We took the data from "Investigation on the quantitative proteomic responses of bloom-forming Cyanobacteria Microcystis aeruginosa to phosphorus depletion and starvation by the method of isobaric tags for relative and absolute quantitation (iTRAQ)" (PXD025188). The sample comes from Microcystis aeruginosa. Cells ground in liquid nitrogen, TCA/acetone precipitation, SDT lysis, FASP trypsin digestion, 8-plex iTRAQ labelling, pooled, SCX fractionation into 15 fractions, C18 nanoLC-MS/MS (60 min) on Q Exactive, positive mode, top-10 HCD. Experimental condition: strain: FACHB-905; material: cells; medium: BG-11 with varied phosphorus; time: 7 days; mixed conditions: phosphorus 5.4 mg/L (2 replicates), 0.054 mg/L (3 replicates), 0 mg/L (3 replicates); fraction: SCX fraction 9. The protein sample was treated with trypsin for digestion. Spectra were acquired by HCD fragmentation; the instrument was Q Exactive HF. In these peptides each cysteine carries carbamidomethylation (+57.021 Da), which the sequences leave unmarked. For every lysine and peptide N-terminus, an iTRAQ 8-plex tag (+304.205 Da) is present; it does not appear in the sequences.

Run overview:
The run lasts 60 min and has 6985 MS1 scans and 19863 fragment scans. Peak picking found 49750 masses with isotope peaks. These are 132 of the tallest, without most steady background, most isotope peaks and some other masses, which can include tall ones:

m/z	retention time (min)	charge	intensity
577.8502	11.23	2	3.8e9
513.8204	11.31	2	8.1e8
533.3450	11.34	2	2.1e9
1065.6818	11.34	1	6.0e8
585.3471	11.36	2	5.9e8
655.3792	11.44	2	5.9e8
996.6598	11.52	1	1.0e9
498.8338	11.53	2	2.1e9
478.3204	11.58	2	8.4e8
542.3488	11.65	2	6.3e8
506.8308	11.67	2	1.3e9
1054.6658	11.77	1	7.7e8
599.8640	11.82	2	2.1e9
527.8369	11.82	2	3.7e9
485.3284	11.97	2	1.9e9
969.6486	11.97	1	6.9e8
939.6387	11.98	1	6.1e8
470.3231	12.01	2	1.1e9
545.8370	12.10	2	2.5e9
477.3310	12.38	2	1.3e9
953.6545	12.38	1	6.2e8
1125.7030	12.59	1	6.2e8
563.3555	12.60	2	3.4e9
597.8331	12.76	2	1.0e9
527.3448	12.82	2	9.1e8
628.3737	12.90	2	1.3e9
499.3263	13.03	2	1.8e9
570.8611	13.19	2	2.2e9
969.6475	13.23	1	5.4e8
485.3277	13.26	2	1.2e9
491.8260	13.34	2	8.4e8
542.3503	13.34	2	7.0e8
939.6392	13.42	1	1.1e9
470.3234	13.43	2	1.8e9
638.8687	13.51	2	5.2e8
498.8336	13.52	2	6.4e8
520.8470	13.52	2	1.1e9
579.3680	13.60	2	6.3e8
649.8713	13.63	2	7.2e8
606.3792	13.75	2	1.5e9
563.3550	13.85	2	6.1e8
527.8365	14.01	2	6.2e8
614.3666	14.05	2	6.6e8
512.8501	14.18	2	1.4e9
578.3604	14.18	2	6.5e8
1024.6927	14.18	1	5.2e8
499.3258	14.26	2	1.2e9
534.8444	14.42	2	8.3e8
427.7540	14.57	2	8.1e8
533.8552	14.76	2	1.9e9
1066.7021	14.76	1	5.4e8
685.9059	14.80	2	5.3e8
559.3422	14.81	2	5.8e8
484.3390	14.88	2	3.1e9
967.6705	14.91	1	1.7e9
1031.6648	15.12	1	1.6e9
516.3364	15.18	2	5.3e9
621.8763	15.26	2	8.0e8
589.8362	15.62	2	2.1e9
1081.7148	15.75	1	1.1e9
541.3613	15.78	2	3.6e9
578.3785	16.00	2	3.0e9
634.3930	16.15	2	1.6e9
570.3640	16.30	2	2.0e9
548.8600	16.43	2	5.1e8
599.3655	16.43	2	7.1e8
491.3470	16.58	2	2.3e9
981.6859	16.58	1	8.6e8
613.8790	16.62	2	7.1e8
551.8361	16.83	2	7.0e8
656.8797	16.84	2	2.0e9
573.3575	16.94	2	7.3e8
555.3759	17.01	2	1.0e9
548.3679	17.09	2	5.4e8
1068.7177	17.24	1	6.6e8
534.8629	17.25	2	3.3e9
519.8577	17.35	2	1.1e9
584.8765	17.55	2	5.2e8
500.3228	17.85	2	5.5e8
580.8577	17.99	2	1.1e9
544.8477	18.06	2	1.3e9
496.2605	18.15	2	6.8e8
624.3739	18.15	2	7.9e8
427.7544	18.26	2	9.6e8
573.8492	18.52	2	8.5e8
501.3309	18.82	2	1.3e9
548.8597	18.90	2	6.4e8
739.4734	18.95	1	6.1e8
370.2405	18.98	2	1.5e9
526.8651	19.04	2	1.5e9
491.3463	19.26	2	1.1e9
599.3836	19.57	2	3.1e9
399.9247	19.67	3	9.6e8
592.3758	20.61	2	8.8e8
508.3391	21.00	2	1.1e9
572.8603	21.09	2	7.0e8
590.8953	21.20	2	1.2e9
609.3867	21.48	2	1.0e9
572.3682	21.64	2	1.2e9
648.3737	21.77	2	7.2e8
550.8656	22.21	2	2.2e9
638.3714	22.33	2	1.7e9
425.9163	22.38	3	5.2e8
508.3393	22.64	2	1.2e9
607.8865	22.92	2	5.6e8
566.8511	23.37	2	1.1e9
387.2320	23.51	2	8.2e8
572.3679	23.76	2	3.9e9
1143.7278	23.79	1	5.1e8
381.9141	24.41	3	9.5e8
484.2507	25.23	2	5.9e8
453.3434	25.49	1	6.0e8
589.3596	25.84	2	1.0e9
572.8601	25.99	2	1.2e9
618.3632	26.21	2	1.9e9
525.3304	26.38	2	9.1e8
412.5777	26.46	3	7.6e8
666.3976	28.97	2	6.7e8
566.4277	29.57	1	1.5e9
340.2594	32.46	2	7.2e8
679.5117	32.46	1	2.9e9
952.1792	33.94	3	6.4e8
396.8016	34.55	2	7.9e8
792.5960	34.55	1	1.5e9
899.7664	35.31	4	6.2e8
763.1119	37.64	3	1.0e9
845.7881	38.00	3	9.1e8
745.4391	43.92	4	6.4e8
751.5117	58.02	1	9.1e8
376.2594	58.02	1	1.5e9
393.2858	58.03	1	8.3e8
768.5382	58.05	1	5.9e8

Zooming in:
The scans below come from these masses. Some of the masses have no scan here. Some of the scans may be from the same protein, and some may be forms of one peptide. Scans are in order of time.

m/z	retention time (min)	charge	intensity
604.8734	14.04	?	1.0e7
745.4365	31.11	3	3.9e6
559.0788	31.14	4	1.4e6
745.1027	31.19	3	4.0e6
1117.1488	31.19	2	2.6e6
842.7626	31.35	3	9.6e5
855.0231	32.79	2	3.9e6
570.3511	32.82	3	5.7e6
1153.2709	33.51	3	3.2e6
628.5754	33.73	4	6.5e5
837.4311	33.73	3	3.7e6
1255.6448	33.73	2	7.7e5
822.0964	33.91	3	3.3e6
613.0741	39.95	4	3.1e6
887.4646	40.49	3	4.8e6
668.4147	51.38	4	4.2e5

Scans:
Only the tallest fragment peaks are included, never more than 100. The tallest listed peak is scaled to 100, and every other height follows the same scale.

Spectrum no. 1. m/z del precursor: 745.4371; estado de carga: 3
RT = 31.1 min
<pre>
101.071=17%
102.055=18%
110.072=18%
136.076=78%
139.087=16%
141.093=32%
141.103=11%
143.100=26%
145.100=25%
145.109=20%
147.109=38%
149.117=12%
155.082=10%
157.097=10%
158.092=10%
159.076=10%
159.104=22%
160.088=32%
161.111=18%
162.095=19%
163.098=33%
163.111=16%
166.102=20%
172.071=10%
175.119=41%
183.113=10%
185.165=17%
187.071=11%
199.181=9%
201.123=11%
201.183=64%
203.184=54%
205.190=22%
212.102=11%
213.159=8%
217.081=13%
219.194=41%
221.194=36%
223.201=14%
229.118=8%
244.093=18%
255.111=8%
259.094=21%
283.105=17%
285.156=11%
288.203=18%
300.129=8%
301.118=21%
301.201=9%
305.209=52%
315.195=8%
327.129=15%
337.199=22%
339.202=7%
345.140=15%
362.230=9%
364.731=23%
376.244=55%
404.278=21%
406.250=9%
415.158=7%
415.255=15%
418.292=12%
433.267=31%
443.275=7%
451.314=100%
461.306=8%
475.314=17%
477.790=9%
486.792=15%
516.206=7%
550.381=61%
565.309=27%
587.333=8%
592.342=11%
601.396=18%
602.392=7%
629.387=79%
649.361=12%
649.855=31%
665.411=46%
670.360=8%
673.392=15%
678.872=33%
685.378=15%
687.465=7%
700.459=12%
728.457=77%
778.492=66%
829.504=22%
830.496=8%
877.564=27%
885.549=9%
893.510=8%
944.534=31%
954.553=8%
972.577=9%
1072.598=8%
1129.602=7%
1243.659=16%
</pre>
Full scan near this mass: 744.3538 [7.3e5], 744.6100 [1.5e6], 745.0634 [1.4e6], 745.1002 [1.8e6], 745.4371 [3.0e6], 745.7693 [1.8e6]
Possible sequences: {"AGPVVTDQGNLVIDVK at M+1": "99%"}
From: Ribose-5-phosphate isomerase A (rpiA, B0JM55)
Peak identities: 451.314 -> y1, 629.387 -> b4, 728.457 -> b5, 778.492 -> y4, 550.381 -> y2, 376.244 -> b1, 305.209 -> whole tag, 665.411 -> y3, 944.534 -> b7, 433.267 -> b2, 877.564 -> y5, 829.504 -> b6, 601.396 -> a4, 101.071 -> imm(Q), 1243.659 -> b10, 345.140 -> internal TDQ, 327.129 -> internal TDQ-H2O, 415.255 -> b2-H2O, 700.459 -> a5, 285.156 -> internal GNL, 1072.598 -> b8, 300.129 -> internal QGN, 415.158 -> internal DQGN, 1129.602 -> b9

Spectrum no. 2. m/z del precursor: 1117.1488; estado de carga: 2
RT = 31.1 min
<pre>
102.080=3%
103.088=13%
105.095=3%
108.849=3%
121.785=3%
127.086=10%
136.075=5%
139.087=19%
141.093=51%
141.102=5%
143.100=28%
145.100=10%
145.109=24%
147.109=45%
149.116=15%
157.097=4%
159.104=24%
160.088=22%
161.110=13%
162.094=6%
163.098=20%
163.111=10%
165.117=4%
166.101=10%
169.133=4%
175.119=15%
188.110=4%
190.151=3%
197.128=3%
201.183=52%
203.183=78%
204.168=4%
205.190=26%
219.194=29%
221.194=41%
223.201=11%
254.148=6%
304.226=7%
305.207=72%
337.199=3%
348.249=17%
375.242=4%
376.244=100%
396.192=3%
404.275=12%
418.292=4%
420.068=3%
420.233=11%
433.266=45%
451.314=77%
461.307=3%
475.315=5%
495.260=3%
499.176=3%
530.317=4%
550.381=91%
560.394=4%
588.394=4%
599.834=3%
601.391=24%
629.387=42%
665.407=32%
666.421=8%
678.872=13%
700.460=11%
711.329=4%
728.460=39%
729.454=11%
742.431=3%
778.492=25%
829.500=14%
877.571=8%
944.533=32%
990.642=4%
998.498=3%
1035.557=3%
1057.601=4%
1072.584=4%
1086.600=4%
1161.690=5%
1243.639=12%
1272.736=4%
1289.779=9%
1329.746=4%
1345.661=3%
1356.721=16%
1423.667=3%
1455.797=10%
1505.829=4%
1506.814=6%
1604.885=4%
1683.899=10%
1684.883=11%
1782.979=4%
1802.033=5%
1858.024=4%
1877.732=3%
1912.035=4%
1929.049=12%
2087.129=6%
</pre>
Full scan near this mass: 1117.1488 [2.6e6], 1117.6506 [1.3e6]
Possible sequences: {"AGPVVTDQGNLVIDVK": "99%"}
From: Ribose-5-phosphate isomerase A (rpiA, B0JM55)
Peak identities: 376.244 -> b1, 550.381 -> y2, 451.314 -> y1, 305.207 -> whole tag, 433.266 -> b2, 629.387 -> b4, 728.460 -> b5, 944.533 -> b7, 665.407 -> y3, 778.492 -> y4, 601.391 -> a4, 348.249 -> a1, 1356.721 -> b11, 829.500 -> b6, 1243.639 -> b10, 700.460 -> a5, 1455.797 -> b12, 1683.899 -> b14, 1289.779 -> y9, 877.571 -> y5, 254.148 -> internal GPV, 1161.690 -> y8, 1858.024 -> y15, 530.317 -> b3, 1072.584 -> b8, 1604.885 -> y12, 1272.736 -> y9-NH3, 1782.979 -> b15, 1505.829 -> y11, 990.642 -> y6

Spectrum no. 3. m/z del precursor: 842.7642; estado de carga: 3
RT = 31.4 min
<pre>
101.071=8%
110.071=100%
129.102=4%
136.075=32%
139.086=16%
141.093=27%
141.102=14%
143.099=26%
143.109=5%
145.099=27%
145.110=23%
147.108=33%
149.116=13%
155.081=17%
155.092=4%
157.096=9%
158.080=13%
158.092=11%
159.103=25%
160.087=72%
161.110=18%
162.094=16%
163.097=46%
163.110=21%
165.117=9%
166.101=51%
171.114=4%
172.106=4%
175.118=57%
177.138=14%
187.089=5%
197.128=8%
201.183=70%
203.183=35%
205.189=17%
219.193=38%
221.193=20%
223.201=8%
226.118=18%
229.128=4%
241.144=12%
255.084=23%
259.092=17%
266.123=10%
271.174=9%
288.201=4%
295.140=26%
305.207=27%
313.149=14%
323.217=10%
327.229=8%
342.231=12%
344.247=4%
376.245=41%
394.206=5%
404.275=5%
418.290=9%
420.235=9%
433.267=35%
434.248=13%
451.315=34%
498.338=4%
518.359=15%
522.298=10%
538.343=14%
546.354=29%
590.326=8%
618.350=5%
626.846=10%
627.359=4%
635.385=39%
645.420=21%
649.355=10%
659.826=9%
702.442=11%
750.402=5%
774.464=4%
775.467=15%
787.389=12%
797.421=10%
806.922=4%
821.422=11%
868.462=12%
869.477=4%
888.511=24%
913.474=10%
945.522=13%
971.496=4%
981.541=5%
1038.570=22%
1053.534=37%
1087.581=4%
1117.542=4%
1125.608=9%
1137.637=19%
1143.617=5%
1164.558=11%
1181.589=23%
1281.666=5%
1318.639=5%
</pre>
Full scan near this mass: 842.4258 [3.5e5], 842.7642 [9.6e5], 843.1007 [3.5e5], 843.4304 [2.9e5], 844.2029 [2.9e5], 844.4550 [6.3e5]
Possible sequences: {"AGIVGADGPTHQGM(+15.99)YDIAYLR at M+1": "98%"}
From: 1-deoxy-D-xylulose-5-phosphate synthase (dxs, B0JL88)
Peak identities: 110.071 -> imm(H), 175.118 -> y1, 376.245 -> b1, 635.385 -> y5, 1053.534 -> y9-CH4SO, 433.267 -> b2, 136.075 -> imm(Y), 546.354 -> b3, 888.511 -> b7, 1181.589 -> y10-CH4SO, 645.420 -> b4, 518.359 -> a3, 434.248 -> y3-NH3, 945.522 -> b8, 158.092 -> y1-NH3, 702.442 -> b5, 913.474 -> y7, 522.298 -> y4, 1125.608 -> b10-H2O, 271.174 -> y2-NH3, 101.071 -> imm(Q), 750.402 -> y6, 1143.617 -> b10, 618.350 -> y5-NH3, 1318.639 -> y11-CH4SO, 1117.542 -> y9, 288.201 -> y2, 806.922 -> b14^2

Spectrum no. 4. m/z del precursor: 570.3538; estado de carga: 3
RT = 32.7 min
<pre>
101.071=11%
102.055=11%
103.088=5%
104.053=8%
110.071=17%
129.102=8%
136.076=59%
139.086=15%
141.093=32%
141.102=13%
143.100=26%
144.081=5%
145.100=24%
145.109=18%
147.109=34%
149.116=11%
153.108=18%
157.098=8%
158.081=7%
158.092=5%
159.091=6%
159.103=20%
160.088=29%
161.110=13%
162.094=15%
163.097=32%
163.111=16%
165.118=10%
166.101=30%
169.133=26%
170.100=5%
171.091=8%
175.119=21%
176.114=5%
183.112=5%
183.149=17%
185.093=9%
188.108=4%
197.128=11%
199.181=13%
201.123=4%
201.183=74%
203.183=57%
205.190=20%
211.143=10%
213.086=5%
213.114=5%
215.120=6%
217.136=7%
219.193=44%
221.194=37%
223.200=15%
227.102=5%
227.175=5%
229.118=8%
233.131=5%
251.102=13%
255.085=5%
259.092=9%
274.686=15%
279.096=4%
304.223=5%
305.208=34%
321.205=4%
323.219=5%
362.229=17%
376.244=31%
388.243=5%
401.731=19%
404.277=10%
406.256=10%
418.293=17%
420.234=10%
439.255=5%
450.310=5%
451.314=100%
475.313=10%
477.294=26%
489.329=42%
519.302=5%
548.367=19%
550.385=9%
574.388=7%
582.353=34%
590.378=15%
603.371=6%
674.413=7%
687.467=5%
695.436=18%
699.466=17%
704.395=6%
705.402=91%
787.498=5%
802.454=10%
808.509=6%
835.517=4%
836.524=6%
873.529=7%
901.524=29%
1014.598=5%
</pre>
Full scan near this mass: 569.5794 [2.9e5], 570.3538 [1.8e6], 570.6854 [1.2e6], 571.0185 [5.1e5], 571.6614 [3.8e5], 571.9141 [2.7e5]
Possible sequences: {"TAIDPVIIMK": "99%"}
From: Ribose-5-phosphate isomerase A (rpiA, B0JM55)
Peak identities: 451.314 -> y1, 705.402 -> b4, 582.353 -> y2, 305.208 -> whole tag, 901.524 -> b6, 477.294 -> b2, 695.436 -> y3, 590.378 -> b3, 802.454 -> b5, 406.256 -> b1, 104.053 -> imm(M), 873.529 -> a6, 1014.598 -> b7

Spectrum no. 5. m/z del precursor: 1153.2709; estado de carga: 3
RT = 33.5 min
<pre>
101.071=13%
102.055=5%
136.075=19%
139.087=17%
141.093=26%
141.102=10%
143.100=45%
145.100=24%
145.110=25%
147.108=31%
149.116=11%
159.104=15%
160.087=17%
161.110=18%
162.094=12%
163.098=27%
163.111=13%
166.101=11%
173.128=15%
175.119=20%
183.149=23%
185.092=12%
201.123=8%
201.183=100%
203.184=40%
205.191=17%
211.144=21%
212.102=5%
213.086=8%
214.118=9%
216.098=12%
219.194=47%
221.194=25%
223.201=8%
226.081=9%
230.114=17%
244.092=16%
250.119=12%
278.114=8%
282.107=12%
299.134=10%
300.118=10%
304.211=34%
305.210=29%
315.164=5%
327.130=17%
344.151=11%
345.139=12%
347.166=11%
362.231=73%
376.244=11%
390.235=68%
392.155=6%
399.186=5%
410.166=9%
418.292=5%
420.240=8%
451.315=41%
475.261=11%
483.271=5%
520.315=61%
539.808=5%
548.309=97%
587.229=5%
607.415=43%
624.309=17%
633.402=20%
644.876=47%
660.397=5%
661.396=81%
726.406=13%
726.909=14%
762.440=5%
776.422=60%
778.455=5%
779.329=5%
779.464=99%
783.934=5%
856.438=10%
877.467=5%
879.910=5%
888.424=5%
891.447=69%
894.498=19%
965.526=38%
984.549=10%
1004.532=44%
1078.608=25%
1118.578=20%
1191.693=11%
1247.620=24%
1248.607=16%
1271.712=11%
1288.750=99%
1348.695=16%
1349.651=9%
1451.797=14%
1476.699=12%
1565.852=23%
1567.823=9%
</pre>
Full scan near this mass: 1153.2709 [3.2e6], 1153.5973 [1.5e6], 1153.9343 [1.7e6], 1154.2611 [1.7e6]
Possible sequences: {"GWIN(+0.98)DINETQNTTVNYPIIADGDRK at M+1": "80%", "anything else": "20%"}
From: Peroxiredoxin (MAE_36510, B0JNP3), if the peptide is right
Peak identities: 779.464 -> y4, 1288.750 -> y9, 548.309 -> b2, 661.396 -> b3, 362.231 -> b1, 891.447 -> b5, 390.235 -> y4^2, 520.315 -> a2, 776.422 -> b4, 644.876 -> y9^2, 1004.532 -> b6, 607.415 -> y2, 451.315 -> y1, 965.526 -> y6, 304.211 -> y2^2, 305.210 -> whole tag, 1078.608 -> y7, 1247.620 -> b8, 1565.852 -> y11, 183.149 -> internal PI-CO, 211.144 -> internal PI, 633.402 -> a3, 1118.578 -> b7, 894.498 -> y5, 136.075 -> imm(Y), 327.130 -> internal NET-H2O, 230.114 -> internal TQ, 244.092 -> internal NE, 173.128 -> internal TV-CO, 1451.797 -> y10, 726.909 -> y10^2 M+1, 726.406 -> y10^2, 101.071 -> imm(Q), 345.139 -> internal NET, 1476.699 -> b10, 216.098 -> internal NT, 250.119 -> internal NY-CO, 1271.712 -> y9-NH3, 1191.693 -> y8, 226.081 -> internal NE-H2O, 214.118 -> internal VN, 278.114 -> internal NY, 201.123 -> internal TV, 102.055 -> imm(E), 483.271 -> y6^2, 877.467 -> y5-NH3, 762.440 -> y4-NH3, 539.808 -> y7^2, 315.164 -> internal TVN, 212.102 -> internal TQ-H2O

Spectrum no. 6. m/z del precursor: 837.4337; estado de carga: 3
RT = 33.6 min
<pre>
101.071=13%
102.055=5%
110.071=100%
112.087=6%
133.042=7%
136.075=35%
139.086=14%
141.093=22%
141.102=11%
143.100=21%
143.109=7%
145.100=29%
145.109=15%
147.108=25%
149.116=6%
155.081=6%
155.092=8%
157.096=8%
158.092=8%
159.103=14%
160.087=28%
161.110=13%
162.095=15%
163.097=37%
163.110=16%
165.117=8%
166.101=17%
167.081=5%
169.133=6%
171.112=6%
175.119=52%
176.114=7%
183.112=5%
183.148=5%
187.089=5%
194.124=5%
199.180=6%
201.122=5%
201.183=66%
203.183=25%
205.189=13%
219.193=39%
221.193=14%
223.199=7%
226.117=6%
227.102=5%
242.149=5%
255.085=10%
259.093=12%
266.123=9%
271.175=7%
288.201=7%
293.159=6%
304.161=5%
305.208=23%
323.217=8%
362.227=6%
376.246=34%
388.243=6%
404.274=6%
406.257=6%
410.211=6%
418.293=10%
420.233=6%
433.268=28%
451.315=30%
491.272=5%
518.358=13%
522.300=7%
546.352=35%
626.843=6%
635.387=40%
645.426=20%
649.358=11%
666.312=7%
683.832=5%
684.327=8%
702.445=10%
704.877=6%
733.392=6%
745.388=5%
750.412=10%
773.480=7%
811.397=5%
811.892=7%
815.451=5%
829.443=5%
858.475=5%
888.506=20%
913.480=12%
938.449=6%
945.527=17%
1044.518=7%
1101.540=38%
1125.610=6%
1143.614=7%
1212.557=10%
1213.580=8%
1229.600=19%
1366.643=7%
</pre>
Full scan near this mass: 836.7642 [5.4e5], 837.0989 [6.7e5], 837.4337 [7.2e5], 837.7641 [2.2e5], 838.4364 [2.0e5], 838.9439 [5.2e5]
Possible sequences: {"AGIVGADGPTHQGMYDIAYLR at M+1": "99%"}
From: 1-deoxy-D-xylulose-5-phosphate synthase (dxs, B0JL88)
Peak identities: 110.071 -> imm(H), 175.119 -> y1, 635.387 -> y5, 1101.540 -> y9, 136.075 -> imm(Y), 546.352 -> b3, 376.246 -> b1, 433.268 -> b2, 888.506 -> b7, 645.426 -> b4, 1229.600 -> y10, 945.527 -> b8, 518.358 -> a3, 101.071 -> imm(Q), 913.480 -> y7, 1212.557 -> y10-NH3, 750.412 -> y6, 702.445 -> b5, 266.123 -> internal HQ, 157.096 -> internal VG, 158.092 -> y1-NH3, 773.480 -> b6, 1366.643 -> y11, 271.175 -> y2-NH3, 1044.518 -> y8, 811.892 -> y14^2 M+1, 1143.614 -> b10, 522.300 -> y4, 288.201 -> y2, 171.112 -> internal GI, 1125.610 -> b10-H2O, 112.087 -> imm(R-NH3), 155.081 -> internal GP, 704.877 -> b12^2, 733.392 -> b13^2, 811.397 -> y14^2, 683.832 -> y11^2

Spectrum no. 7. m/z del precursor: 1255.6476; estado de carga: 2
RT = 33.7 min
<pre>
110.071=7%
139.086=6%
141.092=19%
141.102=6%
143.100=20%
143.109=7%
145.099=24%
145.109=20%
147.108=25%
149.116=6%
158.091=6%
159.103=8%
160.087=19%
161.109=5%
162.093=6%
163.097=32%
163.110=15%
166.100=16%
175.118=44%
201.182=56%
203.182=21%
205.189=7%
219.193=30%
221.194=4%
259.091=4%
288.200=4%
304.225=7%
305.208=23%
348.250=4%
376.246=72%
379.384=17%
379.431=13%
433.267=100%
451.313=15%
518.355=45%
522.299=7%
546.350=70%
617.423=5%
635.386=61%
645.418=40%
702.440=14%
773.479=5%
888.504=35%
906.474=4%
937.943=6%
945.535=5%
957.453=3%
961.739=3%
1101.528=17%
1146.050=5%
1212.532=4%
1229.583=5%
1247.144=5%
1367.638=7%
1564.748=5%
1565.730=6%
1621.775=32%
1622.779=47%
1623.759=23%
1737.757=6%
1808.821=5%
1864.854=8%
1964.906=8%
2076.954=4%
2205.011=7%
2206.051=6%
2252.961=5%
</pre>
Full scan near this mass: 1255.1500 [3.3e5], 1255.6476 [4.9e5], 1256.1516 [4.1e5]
Possible sequences: {"AGIVGADGPTHQGMYDIAYLR at M+1": "99%"}
From: 1-deoxy-D-xylulose-5-phosphate synthase (dxs, B0JL88)
Peak identities: 433.267 -> b2, 376.246 -> b1, 546.350 -> b3, 635.386 -> y5, 1622.779 -> y14 M+1, 518.355 -> a3, 175.118 -> y1, 645.418 -> b4, 888.504 -> b7, 1621.775 -> y14, 305.208 -> whole tag, 1101.528 -> y9, 702.440 -> b5, 1864.854 -> y17, 110.071 -> imm(H), 522.299 -> y4, 2205.011 -> b19-NH3, 158.091 -> y1-NH3, 937.943 -> b16^2, 1229.583 -> y10, 617.423 -> a4, 945.535 -> b8, 1564.748 -> y13, 773.479 -> b6, 348.250 -> a1, 288.200 -> y2

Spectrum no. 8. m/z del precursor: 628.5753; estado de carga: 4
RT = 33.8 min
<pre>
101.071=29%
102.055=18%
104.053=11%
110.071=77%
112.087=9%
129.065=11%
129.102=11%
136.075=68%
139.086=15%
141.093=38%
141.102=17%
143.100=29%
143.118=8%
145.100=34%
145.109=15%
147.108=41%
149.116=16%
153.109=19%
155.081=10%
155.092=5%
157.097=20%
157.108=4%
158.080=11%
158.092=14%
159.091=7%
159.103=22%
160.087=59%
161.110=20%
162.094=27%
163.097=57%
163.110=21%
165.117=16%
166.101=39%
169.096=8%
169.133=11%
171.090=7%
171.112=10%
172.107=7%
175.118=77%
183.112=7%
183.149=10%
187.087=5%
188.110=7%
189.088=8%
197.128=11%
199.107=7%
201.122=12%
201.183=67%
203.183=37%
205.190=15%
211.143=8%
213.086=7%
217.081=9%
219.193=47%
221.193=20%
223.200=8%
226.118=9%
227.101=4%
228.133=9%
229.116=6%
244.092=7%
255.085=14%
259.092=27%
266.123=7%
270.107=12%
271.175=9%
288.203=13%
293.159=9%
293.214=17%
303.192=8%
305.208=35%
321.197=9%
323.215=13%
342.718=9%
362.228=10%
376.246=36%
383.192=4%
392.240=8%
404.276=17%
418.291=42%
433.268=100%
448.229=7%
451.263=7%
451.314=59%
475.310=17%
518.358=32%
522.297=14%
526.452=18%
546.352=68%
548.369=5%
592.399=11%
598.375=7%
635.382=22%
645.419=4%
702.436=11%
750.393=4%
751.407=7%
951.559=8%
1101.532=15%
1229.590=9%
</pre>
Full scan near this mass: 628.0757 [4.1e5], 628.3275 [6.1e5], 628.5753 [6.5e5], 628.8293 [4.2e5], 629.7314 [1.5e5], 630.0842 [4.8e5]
Possible sequences: {"AGIVGADGPTHQGMYDIAYLR at M+2": "98%"}
From: 1-deoxy-D-xylulose-5-phosphate synthase (dxs, B0JL88)
Peak identities: 433.268 -> b2, 110.071 -> imm(H), 175.118 -> y1, 546.352 -> b3, 136.075 -> imm(Y), 376.246 -> b1, 305.208 -> whole tag, 518.358 -> a3, 101.071 -> imm(Q), 635.382 -> y5, 1101.532 -> y9, 158.092 -> y1-NH3, 522.297 -> y4, 288.203 -> y2, 270.107 -> internal DGP, 104.053 -> imm(M), 702.436 -> b5, 1229.590 -> y10, 271.175 -> y2-NH3, 228.133 -> internal VGA, 112.087 -> imm(R-NH3), 451.263 -> y3, 244.092 -> internal GAD, 157.108 -> y1-H2O, 645.419 -> b4

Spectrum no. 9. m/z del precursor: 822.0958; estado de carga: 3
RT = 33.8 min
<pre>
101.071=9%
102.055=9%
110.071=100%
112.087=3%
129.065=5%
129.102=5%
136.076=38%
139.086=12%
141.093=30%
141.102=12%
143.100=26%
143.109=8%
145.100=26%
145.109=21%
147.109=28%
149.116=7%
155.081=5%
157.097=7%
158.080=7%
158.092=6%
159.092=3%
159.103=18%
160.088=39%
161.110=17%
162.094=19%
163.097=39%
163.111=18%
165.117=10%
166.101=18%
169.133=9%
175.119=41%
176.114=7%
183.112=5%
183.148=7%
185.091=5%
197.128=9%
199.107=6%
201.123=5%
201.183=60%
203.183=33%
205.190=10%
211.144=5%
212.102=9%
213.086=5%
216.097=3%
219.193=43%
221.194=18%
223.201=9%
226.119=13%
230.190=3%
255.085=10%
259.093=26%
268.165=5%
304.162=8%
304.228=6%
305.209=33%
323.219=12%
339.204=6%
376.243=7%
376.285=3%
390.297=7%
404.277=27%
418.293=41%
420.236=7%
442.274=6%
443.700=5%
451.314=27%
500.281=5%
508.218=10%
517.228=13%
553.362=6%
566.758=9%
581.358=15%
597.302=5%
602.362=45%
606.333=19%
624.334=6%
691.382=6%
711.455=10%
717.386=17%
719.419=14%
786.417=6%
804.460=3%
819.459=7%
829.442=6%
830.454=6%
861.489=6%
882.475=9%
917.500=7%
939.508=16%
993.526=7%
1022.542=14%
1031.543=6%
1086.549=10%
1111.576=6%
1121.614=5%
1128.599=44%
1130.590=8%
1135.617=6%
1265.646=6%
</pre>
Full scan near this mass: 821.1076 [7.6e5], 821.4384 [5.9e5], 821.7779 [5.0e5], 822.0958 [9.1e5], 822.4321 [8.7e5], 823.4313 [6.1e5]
Possible sequences: {"VSDLYGM(+15.99)IHPNSLN(+0.98)NLTVR": "98%"}
From: Peroxiredoxin (MAE_36510, B0JNP3)
Peak identities: 110.071 -> imm(H), 602.362 -> y5, 1128.599 -> y10, 175.119 -> y1, 136.076 -> imm(Y), 305.209 -> whole tag, 404.277 -> b1, 606.333 -> b3, 717.386 -> y6, 939.508 -> b6, 1022.542 -> b7-CH4SO, 719.419 -> b4, 1086.549 -> b7, 882.475 -> b5, 917.500 -> y8, 830.454 -> y7, 624.334 -> y11-H2O^2, 1031.543 -> y9, 158.092 -> y1-NH3, 1265.646 -> y11, 1135.617 -> b8-CH4SO, 1111.576 -> y10-NH3, 376.285 -> a1, 112.087 -> imm(R-NH3)

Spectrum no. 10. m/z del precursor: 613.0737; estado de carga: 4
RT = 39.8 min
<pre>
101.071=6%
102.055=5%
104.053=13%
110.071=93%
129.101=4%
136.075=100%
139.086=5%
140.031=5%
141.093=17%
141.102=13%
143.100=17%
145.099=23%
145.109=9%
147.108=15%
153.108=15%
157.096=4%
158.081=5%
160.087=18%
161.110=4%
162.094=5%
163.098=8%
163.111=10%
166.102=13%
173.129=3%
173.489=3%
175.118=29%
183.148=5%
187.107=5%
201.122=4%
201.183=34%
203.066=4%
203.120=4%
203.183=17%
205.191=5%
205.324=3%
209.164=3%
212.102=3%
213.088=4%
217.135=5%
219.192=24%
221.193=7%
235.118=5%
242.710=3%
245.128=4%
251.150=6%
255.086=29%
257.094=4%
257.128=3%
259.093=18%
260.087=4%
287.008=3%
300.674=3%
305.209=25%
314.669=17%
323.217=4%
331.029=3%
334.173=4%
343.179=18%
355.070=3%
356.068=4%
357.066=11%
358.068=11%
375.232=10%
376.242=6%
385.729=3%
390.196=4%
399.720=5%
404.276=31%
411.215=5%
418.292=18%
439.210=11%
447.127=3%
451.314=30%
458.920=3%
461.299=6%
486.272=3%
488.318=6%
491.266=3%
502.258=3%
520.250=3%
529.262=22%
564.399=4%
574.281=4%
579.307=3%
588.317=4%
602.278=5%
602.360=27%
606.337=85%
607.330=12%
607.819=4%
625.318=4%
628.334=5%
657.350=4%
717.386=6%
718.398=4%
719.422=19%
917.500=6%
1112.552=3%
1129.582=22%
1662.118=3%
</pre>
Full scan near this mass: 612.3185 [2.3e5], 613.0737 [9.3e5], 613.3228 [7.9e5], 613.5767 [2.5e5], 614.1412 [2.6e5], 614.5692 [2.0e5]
Against scan 9, this peptide measures about 15.00 Da lighter. The peaks in common include that scan's b1, b3, b4, y1, y5, y6 and y8.
Possible sequences: {"VSDLYGMIHPN(+0.98)SLN(+0.98)NLTVR": "95%"}
From: Peroxiredoxin (MAE_36510, B0JNP3)
Peak identities: 136.075 -> imm(Y), 110.071 -> imm(H), 606.337 -> b3, 404.276 -> b1, 175.118 -> y1, 602.360 -> y5, 305.209 -> whole tag, 1129.582 -> y10, 719.422 -> b4, 104.053 -> imm(M), 439.210 -> internal GMIH, 375.232 -> y3, 488.318 -> y4, 717.386 -> y6, 917.500 -> y8, 334.173 -> internal LYG, 1112.552 -> y10-NH3

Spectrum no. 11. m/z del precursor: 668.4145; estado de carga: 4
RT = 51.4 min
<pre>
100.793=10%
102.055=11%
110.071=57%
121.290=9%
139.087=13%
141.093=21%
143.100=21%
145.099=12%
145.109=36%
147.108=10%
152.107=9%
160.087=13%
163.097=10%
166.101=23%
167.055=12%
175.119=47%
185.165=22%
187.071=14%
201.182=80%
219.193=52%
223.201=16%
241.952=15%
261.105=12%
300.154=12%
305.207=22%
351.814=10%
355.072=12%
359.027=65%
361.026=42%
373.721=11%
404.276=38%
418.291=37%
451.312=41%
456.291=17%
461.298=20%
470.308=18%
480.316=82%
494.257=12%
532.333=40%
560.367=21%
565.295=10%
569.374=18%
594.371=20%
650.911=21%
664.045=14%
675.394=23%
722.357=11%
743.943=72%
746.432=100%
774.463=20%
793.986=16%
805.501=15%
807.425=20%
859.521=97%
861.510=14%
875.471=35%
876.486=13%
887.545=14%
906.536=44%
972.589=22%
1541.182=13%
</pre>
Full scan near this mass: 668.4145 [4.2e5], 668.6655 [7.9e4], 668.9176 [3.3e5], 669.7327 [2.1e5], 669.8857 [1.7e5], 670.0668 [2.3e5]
Possible sequences: {"VGVADLILVGEIIDGKPVVR": "98%"}
From: Ribose-5-phosphate isomerase A (rpiA, B0JM55)
Peak identities: 746.432 -> b5, 859.521 -> b6, 480.316 -> y6^2, 743.943 -> y11^2, 175.119 -> y1, 404.276 -> b1, 972.589 -> b7, 560.367 -> b3, 650.911 -> y9^2, 461.298 -> b2, 594.371 -> y8^2, 470.308 -> y4, 300.154 -> internal ADL, 102.055 -> imm(E)

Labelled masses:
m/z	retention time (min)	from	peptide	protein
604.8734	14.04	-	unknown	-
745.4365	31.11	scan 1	AGPVVTDQGNLVIDVK at M+1	rpiA
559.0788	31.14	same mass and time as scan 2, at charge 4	AGPVVTDQGNLVIDVK	rpiA
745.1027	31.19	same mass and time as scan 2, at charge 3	AGPVVTDQGNLVIDVK	rpiA
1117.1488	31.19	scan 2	AGPVVTDQGNLVIDVK	rpiA
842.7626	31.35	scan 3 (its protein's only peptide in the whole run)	AGIVGADGPTHQGM(+15.99)YDIAYLR at M+1	dxs (rests on one peptide)
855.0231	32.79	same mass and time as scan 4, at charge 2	TAIDPVIIMK	rpiA
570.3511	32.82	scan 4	TAIDPVIIMK	rpiA
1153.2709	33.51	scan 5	GWIN(+0.98)DINETQNTTVNYPIIADGDRK at M+1 (uncertain)	Peroxiredoxin (B0JNP3), if the peptide is right
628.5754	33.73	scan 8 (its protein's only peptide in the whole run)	AGIVGADGPTHQGMYDIAYLR at M+2	dxs (rests on one peptide)
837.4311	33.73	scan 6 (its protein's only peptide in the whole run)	AGIVGADGPTHQGMYDIAYLR at M+1	dxs (rests on one peptide)
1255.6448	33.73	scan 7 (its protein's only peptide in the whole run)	AGIVGADGPTHQGMYDIAYLR at M+1	dxs (rests on one peptide)
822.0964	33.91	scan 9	VSDLYGM(+15.99)IHPNSLN(+0.98)NLTVR	Peroxiredoxin (B0JNP3)
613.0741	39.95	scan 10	VSDLYGMIHPN(+0.98)SLN(+0.98)NLTVR	Peroxiredoxin (B0JNP3)
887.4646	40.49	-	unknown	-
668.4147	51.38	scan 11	VGVADLILVGEIIDGKPVVR	rpiA

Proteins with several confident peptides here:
- Scans 1, 2, 4 and 11: 3 peptides of Ribose-5-phosphate isomerase A (rpiA, B0JM55). These scans cover residues 2-11, 172-187 and 214-233 of its 236 residues.